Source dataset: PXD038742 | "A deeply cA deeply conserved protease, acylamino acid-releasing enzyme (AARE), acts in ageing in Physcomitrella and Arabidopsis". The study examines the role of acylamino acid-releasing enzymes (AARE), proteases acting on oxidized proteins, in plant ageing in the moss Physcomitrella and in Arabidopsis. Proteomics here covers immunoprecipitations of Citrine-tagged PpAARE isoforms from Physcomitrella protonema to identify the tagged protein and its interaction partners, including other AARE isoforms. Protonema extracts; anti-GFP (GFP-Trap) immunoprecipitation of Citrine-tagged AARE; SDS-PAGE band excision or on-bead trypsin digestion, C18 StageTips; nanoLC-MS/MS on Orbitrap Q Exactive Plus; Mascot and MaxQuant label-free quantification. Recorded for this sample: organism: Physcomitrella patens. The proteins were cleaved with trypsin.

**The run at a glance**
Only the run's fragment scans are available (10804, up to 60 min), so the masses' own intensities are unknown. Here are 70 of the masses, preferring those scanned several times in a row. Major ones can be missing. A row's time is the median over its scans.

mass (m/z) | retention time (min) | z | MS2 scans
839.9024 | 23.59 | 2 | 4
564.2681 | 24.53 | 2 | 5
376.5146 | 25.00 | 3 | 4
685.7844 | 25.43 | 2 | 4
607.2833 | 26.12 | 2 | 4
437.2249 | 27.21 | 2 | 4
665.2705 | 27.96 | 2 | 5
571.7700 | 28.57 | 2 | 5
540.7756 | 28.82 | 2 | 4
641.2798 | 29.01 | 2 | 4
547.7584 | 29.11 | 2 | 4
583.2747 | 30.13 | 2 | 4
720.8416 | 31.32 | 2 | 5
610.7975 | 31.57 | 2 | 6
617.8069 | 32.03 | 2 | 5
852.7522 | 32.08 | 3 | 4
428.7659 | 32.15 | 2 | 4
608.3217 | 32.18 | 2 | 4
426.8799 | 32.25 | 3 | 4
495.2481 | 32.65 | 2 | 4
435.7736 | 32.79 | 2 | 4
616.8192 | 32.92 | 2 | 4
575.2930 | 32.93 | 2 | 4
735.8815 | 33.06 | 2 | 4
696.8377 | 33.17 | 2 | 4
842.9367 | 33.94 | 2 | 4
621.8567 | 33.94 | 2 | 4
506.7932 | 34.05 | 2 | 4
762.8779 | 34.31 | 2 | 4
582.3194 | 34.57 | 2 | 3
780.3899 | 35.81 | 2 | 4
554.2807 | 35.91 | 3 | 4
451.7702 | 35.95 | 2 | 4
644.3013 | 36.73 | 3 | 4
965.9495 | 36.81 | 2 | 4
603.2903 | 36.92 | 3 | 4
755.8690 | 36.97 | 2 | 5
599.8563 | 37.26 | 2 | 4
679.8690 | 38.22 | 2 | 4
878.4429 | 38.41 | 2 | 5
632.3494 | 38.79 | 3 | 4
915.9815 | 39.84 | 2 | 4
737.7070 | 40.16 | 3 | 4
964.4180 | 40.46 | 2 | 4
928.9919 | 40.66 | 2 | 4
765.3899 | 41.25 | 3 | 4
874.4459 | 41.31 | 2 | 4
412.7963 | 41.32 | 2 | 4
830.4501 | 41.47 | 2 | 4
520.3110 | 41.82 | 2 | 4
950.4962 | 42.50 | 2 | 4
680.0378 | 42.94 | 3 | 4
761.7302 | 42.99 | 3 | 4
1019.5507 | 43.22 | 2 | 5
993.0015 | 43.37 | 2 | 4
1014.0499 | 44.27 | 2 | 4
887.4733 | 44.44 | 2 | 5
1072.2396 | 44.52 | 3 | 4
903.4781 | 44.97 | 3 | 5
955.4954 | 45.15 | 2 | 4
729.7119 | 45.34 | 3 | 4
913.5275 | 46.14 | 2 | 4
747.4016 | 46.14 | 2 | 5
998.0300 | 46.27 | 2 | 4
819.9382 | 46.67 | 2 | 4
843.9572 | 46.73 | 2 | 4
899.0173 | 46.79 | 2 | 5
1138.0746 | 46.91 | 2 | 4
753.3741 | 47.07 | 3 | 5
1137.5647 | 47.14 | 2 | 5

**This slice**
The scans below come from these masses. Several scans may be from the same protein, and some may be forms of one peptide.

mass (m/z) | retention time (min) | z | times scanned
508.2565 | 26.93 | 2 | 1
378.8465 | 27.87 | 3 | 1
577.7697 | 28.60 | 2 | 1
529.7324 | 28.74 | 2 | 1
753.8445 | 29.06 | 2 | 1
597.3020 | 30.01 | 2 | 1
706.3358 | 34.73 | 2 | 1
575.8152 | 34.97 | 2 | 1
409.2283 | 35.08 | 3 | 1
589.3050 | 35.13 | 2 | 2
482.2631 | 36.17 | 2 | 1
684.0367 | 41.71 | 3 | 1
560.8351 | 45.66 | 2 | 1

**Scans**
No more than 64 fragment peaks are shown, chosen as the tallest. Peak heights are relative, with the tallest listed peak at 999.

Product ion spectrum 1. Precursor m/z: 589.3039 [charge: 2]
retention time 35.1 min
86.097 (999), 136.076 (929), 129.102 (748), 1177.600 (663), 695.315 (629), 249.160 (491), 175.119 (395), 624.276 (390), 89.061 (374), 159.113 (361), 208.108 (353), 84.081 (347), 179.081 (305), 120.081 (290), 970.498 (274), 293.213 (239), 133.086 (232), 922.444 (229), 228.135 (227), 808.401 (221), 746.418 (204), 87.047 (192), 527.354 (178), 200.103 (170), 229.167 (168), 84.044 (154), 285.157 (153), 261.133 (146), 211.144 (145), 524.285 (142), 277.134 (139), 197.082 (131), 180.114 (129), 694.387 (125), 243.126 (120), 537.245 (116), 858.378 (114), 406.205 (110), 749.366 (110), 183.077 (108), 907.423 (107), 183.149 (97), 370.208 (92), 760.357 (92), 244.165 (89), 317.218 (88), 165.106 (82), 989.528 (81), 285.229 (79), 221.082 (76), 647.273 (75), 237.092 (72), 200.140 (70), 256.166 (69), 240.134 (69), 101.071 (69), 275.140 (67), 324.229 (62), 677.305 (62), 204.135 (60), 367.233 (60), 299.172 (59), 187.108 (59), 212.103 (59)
Likeliest peptide: AALNLASMGSSR (firm)
Labelled peaks: [(86.097, "immonium L/I"), (175.119, "y1"), (256.166, "b3"), (299.172, "int ALN"), (370.208, "b4"), (406.205, "y4"), (537.245, "y5"), (624.276, "y6"), (677.305, "y7-H2O"), (695.315, "y7"), (808.401, "y8"), (922.444, "y9"), (1177.600, "prec")]

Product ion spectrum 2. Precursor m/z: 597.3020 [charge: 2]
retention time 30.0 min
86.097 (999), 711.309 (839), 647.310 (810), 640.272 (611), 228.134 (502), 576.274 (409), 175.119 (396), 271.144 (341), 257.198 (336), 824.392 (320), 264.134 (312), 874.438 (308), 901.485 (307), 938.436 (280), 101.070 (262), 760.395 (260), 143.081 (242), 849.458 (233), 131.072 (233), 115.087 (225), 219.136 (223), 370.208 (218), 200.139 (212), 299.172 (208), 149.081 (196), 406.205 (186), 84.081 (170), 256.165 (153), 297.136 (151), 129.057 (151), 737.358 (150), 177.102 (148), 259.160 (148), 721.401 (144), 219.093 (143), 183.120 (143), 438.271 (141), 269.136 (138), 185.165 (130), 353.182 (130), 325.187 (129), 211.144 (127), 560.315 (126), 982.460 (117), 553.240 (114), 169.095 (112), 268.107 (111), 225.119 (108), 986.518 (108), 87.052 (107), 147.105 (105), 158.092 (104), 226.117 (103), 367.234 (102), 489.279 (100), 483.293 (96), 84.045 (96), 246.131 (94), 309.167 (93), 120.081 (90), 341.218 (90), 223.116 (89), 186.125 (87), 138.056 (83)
Against scan 1, the neutral mass is about 16.00 Da heavier. Recurring here: scan 1's b3, b4, y1 and y4. Shifted by that mass: scan 1's y5 to 553.240, y6 to 640.272, y7 to 711.309, y8 to 824.392, y9 to 938.436.
Likeliest peptide: AALNLASM(ox)GSSR (firm)
Labelled peaks: [(86.097, "immonium L/I"), (115.087, "a2"), (143.081, "b2"), (158.092, "y1-NH3"), (175.119, "y1"), (256.165, "b3"), (299.172, "int ALN"), (341.218, "int LNL"), (353.182, "b4-NH3"), (370.208, "b4"), (406.205, "y4"), (483.293, "b5"), (553.240, "y5"), (576.274, "y6-CH4SO"), (640.272, "y6"), (647.310, "y7-CH4SO"), (711.309, "y7"), (760.395, "y8-CH4SO"), (824.392, "y8"), (874.438, "y9-CH4SO"), (938.436, "y9")]

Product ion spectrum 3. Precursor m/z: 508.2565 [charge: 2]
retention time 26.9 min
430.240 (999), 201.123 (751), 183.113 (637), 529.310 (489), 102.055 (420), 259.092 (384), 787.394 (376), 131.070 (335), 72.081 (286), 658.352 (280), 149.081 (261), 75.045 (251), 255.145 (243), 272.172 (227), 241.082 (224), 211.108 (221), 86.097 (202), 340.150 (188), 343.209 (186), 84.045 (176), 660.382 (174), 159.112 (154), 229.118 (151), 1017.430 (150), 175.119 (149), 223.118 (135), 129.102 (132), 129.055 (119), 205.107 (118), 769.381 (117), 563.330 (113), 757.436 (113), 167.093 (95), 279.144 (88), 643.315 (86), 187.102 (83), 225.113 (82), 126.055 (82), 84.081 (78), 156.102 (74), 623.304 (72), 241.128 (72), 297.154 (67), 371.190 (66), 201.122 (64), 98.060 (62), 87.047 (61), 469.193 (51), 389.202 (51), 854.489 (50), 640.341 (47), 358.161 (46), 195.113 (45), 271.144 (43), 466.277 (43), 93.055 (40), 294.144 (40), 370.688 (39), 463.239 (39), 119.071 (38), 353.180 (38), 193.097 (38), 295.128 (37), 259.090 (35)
Likeliest peptide: EVEEVSAPR (firm)
Labelled peaks: [(72.081, "immonium V"), (84.045, "immonium E-H2O"), (102.055, "a1"), (175.119, "y1"), (201.123, "a2"), (211.108, "b2-H2O"), (229.118, "b2"), (241.082, "int EE-H2O"), (255.145, "y2-NH3"), (259.092, "int EE"), (272.172, "y2"), (340.150, "b3-H2O"), (343.209, "y3"), (358.161, "b3"), (430.240, "y4"), (469.193, "b4-H2O"), (529.310, "y5"), (640.341, "y6-H2O"), (658.352, "y6"), (769.381, "y7-H2O"), (787.394, "y7")]

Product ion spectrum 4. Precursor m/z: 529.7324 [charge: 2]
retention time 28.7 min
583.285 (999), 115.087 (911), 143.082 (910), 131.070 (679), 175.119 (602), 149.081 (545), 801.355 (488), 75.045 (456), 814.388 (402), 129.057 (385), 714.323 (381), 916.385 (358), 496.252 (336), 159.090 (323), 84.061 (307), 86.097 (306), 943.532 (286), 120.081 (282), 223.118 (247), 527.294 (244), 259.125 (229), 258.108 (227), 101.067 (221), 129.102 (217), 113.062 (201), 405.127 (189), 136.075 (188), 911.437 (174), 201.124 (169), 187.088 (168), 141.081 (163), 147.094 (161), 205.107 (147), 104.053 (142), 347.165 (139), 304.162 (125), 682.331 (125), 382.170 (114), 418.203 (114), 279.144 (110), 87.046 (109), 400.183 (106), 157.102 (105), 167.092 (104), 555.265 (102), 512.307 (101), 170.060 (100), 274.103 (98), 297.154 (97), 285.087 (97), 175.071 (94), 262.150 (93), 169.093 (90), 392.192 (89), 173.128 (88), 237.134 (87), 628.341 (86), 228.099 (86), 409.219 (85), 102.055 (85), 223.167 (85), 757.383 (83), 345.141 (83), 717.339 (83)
Likeliest peptide: AADSMSSFSR (firm)
Labelled peaks: [(104.053, "immonium M"), (115.087, "a2"), (120.081, "immonium F"), (143.082, "b2"), (175.119, "y1"), (258.108, "b3"), (262.150, "y2"), (274.103, "int ADS"), (345.141, "b4"), (392.192, "y3-NH3"), (409.219, "y3"), (496.252, "y4"), (583.285, "y5"), (714.323, "y6"), (801.355, "y7"), (916.385, "y8")]

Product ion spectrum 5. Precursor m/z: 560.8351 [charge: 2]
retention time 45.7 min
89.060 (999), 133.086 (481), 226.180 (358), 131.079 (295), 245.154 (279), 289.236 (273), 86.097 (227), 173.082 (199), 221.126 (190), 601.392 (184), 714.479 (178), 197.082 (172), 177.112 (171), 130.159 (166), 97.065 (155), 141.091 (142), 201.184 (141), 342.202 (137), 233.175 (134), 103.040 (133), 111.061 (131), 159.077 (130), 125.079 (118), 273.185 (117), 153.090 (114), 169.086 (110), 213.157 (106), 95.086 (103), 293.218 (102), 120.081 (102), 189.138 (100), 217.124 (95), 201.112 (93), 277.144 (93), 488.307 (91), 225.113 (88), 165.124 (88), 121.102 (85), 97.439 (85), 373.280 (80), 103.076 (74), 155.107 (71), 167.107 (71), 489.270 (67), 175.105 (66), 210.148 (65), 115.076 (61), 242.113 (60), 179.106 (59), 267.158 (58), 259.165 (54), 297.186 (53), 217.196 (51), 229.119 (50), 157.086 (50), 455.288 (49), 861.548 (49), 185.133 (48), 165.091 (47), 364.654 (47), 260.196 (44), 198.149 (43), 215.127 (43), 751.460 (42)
Likeliest peptide: SATFLLDLLK (firm)
Labelled peaks: [(86.097, "immonium L/I"), (120.081, "immonium F"), (131.079, "a2"), (159.077, "b2"), (242.113, "b3-H2O"), (260.196, "y2"), (373.280, "y3"), (488.307, "y4"), (601.392, "y5"), (714.479, "y6"), (861.548, "y7")]

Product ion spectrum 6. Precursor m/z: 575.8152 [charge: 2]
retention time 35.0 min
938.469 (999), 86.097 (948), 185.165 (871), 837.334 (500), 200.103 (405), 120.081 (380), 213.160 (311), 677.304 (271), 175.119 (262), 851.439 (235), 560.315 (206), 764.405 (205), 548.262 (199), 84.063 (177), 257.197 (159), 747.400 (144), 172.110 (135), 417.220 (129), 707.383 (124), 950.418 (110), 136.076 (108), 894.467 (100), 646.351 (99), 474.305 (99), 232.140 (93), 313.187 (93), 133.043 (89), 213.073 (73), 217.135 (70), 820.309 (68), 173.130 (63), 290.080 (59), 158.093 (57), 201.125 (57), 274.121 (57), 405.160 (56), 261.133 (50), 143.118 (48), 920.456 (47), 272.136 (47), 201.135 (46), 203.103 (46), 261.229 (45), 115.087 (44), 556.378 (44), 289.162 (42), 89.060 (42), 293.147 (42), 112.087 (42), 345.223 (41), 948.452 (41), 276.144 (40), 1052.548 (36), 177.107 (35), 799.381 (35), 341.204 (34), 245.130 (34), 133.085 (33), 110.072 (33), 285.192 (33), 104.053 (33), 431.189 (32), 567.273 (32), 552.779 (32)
Likeliest peptide: VLSSGFSQLGR (firm)
Labelled peaks: [(86.097, "immonium L/I"), (112.087, "immonium R-NH3"), (120.081, "immonium F"), (158.093, "y1-NH3"), (173.130, "int LS-CO"), (175.119, "y1"), (185.165, "a2"), (201.125, "int LS"), (213.160, "b2"), (232.140, "y2"), (345.223, "y3"), (417.220, "y8-H2O^2"), (560.315, "y5"), (707.383, "y6"), (764.405, "y7"), (851.439, "y8"), (920.456, "y9-H2O"), (938.469, "y9")]
Another precursor seems to contribute: C(cam)PFTGDVSIR, 2+, precursor 576.28. Ions: b3 405.160, y4 474.305, y6 646.351, y7 747.400, y8 894.467

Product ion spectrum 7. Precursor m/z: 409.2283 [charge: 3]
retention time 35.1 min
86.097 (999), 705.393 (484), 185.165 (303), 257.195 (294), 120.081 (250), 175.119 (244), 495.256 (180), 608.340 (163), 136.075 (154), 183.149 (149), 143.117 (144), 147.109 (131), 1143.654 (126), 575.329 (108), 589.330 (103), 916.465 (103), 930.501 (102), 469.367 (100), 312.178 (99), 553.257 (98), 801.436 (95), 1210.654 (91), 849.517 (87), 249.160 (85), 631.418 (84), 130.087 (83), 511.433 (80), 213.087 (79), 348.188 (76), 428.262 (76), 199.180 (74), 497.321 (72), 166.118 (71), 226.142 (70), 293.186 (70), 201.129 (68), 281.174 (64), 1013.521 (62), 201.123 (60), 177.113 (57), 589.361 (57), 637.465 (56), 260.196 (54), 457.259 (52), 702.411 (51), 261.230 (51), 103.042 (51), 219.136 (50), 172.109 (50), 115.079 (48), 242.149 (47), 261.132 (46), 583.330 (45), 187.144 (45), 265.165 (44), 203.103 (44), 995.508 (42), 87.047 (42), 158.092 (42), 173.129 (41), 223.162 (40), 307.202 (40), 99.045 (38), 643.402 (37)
Likeliest peptide: VLPDTQFIHR (fair)
Labelled peaks: [(86.097, "immonium L/I"), (120.081, "immonium F"), (158.092, "y1-NH3"), (175.119, "y1"), (185.165, "a2"), (312.178, "y2"), (801.436, "y6"), (916.465, "y7"), (995.508, "y8-H2O"), (1013.521, "y8")]

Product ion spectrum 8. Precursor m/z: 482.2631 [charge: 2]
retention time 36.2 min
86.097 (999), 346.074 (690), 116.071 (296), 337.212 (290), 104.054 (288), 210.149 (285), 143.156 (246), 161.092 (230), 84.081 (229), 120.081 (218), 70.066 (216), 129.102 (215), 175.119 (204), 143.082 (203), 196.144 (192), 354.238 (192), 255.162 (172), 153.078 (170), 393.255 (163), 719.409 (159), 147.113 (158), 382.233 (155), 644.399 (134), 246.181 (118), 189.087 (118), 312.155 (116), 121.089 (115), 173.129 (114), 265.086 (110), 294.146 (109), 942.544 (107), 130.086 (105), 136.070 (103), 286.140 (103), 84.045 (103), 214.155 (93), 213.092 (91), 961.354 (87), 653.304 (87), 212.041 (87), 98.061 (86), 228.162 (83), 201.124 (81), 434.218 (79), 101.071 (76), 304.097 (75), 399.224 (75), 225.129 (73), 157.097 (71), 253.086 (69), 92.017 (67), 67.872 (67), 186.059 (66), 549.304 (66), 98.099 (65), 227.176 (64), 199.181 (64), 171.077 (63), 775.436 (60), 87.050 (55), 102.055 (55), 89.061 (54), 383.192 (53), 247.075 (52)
Likeliest peptide: STMGDLLVK (firm)
Labelled peaks: [(84.081, "immonium K-NH3"), (86.097, "immonium L/I"), (104.054, "immonium M"), (129.102, "y1-H2O"), (130.086, "y1-NH3"), (147.113, "y1"), (161.092, "a2"), (171.077, "b2-H2O"), (189.087, "b2"), (228.162, "y4-NH3^2"), (246.181, "y2"), (286.140, "int GDL"), (304.097, "int MGD"), (399.224, "int GDLL"), (644.399, "y6"), (775.436, "y7")]

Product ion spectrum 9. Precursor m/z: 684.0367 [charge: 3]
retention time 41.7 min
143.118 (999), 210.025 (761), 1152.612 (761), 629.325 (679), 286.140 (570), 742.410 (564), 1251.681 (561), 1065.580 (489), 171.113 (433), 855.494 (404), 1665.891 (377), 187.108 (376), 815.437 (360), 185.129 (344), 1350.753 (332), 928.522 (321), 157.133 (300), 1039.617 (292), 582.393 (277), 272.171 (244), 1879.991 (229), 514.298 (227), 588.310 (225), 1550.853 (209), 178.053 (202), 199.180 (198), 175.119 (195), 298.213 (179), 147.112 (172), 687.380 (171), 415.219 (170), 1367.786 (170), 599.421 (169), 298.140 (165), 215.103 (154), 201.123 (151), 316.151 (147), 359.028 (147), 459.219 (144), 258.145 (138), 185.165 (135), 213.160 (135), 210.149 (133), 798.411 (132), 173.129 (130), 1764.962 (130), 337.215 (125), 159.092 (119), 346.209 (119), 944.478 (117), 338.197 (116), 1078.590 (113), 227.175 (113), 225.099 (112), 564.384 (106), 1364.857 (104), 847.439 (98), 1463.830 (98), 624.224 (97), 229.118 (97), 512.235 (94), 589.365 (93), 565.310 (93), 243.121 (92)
Likeliest peptide: GLDVDSLVVSHIQVNQAQK (firm)
Labelled peaks: [(143.118, "a2"), (147.112, "y1"), (171.113, "b2"), (173.129, "int SL-CO"), (185.165, "int LV-CO"), (187.108, "int VS"), (201.123, "int SL"), (213.160, "int LV"), (215.103, "int DV"), (225.099, "int SH"), (229.118, "int LD"), (258.145, "a3"), (286.140, "b3"), (298.140, "int DSL-H2O"), (316.151, "int DSL"), (346.209, "y3"), (415.219, "int VDSL"), (588.310, "y5"), (687.380, "y6"), (798.411, "y7-NH3"), (815.437, "y7"), (928.522, "y8"), (1065.580, "y9"), (1152.612, "y10"), (1251.681, "y11"), (1350.753, "y12"), (1463.830, "y13"), (1550.853, "y14"), (1665.891, "y15"), (1764.962, "y16"), (1879.991, "y17")]

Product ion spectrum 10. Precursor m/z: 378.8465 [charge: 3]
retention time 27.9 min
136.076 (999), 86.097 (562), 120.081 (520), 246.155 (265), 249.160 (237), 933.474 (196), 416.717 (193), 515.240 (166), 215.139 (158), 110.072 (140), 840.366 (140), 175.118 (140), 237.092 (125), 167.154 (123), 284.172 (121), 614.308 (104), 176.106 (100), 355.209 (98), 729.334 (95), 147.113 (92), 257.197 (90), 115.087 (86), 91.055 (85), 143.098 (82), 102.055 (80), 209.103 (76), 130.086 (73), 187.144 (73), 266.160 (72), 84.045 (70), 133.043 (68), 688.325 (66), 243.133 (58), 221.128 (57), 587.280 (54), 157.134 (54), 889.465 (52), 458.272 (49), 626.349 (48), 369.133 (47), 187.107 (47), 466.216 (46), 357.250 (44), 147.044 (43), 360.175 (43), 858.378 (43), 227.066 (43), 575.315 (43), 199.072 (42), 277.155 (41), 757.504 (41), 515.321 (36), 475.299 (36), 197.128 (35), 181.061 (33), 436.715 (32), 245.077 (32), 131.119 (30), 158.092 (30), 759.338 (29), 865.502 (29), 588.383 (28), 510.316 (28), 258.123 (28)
Likeliest peptide: YLEDVC(cam)AHK (firm)
Labelled peaks: [(84.045, "immonium E-H2O"), (86.097, "immonium L/I"), (102.055, "immonium E"), (110.072, "immonium H"), (130.086, "y1-NH3"), (133.043, "immonium C(cam)"), (136.076, "immonium Y"), (147.113, "y1"), (209.103, "int AH"), (215.139, "int LE-CO"), (227.066, "int ED-H2O"), (243.133, "int LE"), (245.077, "int ED"), (249.160, "a2"), (258.123, "y4^2"), (266.160, "y2-H2O"), (277.155, "b2"), (284.172, "y2"), (355.209, "y3"), (369.133, "int C(cam)AH"), (515.240, "y4"), (614.308, "y5"), (729.334, "y6"), (840.366, "y7-H2O"), (858.378, "y7")]

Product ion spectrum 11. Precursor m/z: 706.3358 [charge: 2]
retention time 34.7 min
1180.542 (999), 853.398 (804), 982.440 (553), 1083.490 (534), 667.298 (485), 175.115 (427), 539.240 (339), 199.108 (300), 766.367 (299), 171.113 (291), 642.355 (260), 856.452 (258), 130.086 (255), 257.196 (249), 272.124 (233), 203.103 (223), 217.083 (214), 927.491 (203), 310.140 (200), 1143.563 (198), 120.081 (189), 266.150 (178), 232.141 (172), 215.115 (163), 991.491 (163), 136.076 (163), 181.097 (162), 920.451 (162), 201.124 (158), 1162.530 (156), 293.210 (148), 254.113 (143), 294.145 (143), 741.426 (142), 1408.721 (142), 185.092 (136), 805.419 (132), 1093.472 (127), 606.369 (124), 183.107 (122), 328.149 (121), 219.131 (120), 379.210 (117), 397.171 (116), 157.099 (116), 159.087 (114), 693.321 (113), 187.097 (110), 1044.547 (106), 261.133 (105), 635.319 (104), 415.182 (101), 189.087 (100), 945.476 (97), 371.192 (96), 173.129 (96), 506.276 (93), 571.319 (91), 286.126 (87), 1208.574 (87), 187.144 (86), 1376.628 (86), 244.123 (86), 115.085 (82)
Likeliest peptide: TTSEADVAEALM(ox)R at M+2 (good)
Labelled peaks: [(185.092, "b2-H2O"), (203.103, "b2"), (272.124, "b3-H2O"), (506.276, "y4"), (571.319, "y5-CH4SO"), (635.319, "y5"), (642.355, "y6-CH4SO"), (741.426, "y7-CH4SO"), (805.419, "y7"), (856.452, "y8-CH4SO"), (920.451, "y8"), (927.491, "y9-CH4SO"), (991.491, "y9"), (1143.563, "y11-CH4SO")]

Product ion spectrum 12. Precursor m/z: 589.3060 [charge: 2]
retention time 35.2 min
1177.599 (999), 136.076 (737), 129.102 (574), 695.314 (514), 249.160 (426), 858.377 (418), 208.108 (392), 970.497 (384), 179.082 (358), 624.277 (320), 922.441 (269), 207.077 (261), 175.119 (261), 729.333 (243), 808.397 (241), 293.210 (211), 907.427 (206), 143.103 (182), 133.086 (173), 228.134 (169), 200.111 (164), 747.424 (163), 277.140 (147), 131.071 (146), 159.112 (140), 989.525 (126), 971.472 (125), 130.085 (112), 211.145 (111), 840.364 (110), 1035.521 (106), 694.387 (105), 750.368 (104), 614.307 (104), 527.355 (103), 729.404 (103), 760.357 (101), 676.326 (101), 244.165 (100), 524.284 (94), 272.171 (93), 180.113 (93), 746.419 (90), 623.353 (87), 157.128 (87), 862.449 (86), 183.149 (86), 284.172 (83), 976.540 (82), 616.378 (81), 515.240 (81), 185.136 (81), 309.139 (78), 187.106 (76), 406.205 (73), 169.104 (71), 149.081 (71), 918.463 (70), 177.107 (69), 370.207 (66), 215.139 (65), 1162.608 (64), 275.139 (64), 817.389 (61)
Same precursor as scan 1 and at about the same time. Shared peaks include that scan's b4, y1, y4, y6, y7, y8 and y9.
Likeliest peptide: AALNLASMGSSR (firm)
Labelled peaks: [(175.119, "y1"), (370.207, "b4"), (406.205, "y4"), (623.353, "b7-H2O"), (624.277, "y6"), (695.314, "y7"), (808.397, "y8"), (922.441, "y9"), (1035.521, "y10"), (1177.599, "prec")]

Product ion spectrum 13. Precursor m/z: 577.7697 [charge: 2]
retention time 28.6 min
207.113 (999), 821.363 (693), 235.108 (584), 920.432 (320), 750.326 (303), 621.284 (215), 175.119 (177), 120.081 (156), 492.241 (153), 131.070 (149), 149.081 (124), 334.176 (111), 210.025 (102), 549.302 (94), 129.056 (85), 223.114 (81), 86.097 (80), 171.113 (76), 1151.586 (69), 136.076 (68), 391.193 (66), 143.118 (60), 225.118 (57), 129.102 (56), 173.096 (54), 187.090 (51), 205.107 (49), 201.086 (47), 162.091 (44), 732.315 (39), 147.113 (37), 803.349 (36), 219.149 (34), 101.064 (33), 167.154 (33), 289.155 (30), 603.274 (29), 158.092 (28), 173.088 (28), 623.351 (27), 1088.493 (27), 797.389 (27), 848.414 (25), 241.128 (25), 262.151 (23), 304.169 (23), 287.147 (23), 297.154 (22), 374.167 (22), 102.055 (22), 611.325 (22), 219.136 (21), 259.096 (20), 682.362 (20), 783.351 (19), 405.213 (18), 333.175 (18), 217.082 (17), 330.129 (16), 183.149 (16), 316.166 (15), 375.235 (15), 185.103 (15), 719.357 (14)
Likeliest peptide: SFVAEETSER (firm)
Labelled peaks: [(102.055, "immonium E"), (120.081, "immonium F"), (143.118, "int VA-CO"), (158.092, "y1-NH3"), (171.113, "int VA"), (175.119, "y1"), (201.086, "int AE"), (207.113, "a2"), (217.082, "int SE"), (235.108, "b2"), (316.166, "b3-H2O"), (330.129, "int AEE"), (334.176, "b3"), (374.167, "y3-NH3"), (391.193, "y3"), (405.213, "b4"), (492.241, "y4"), (603.274, "y5-H2O"), (621.284, "y5"), (732.315, "y6-H2O"), (750.326, "y6"), (803.349, "y7-H2O"), (821.363, "y7"), (920.432, "y8")]

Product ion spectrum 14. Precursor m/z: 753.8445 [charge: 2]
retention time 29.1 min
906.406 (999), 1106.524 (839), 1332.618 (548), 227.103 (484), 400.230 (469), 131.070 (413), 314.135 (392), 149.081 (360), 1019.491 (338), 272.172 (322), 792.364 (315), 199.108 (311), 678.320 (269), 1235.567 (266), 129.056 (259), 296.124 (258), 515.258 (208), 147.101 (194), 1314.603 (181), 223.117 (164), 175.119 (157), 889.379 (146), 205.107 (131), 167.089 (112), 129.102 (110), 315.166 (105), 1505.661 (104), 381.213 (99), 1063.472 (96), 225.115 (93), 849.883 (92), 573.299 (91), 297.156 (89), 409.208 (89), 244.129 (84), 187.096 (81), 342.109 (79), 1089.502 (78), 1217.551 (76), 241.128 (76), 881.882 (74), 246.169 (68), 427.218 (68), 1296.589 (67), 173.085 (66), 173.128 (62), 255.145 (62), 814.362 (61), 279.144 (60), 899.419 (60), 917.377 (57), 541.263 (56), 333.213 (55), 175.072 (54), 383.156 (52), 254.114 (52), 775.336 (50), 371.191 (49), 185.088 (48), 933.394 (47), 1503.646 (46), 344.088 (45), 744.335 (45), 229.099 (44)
Likeliest peptide: SSPESINNYDQPR (firm)
Labelled peaks: [(175.072, "b2"), (175.119, "y1"), (199.108, "int PE-CO"), (227.103, "int PE"), (244.129, "a3"), (254.114, "b3-H2O"), (255.145, "y2-NH3"), (272.172, "y2"), (296.124, "int SPE-H2O"), (297.156, "int SIN-H2O"), (314.135, "int SPE"), (315.166, "int SIN"), (383.156, "b4-H2O"), (400.230, "y3"), (427.218, "int PESI"), (515.258, "y4"), (541.263, "int PESIN"), (678.320, "y5"), (775.336, "y6-NH3"), (792.364, "y6"), (889.379, "y7-NH3"), (906.406, "y7"), (1019.491, "y8"), (1089.502, "y9-NH3"), (1106.524, "y9"), (1217.551, "y10-H2O"), (1235.567, "y10"), (1314.603, "y11-H2O"), (1332.618, "y11")]

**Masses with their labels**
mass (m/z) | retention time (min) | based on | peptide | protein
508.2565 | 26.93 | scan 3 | EVEEVSAPR | Uncharacterized protein (A9RQX8)
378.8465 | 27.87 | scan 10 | YLEDVC(cam)AHK | Uncharacterized protein (A9RQX8)
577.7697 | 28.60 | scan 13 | SFVAEETSER | Myb-like domain-containing protein (A0A2K1IUS1)
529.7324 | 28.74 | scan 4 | AADSMSSFSR | Myb-like domain-containing protein (A0A2K1IUS1)
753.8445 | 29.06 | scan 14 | SSPESINNYDQPR | Myb-like domain-containing protein (A0A2K1IUS1)
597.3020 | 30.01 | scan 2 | AALNLASM(ox)GSSR | Myb-like domain-containing protein (A0A2K1IUS1)
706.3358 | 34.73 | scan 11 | TTSEADVAEALM(ox)R at M+2 | Myb-like domain-containing protein (A0A2K1IUS1)
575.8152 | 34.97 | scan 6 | VLSSGFSQLGR | Myb-like domain-containing protein (A0A2K1IUS1)
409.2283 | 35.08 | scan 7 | VLPDTQFIHR (uncertain) | Myb-like domain-containing protein (A0A2K1IUS1), if the peptide is right
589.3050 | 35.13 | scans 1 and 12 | AALNLASMGSSR | Myb-like domain-containing protein (A0A2K1IUS1)
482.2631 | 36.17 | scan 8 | STMGDLLVK | Myb-like domain-containing protein (A0A2K1IUS1)
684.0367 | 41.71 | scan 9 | GLDVDSLVVSHIQVNQAQK | Uncharacterized protein (A9RQX8)
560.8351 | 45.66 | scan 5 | SATFLLDLLK | Uncharacterized protein (A9RQX8)

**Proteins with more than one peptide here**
- Scans 1, 2, 4, 6, 8, 11, 12, 13 and 14: 7 peptides of Myb-like domain-containing protein (LOC112273491, A0A2K1IUS1, Physcomitrium patens). These scans cover residues 304-316, 406-417, 530-540, 690-702, 711-720, 737-746 and 856-864 of its 988 residues. Scan 7 may belong here too.
- Scans 3, 5, 9 and 10: 4 peptides of Uncharacterized protein (LOC112293708, A9RQX8, Physcomitrium patens). These scans cover residues 47-55, 88-97, 107-125 and 161-169 of its 187 residues.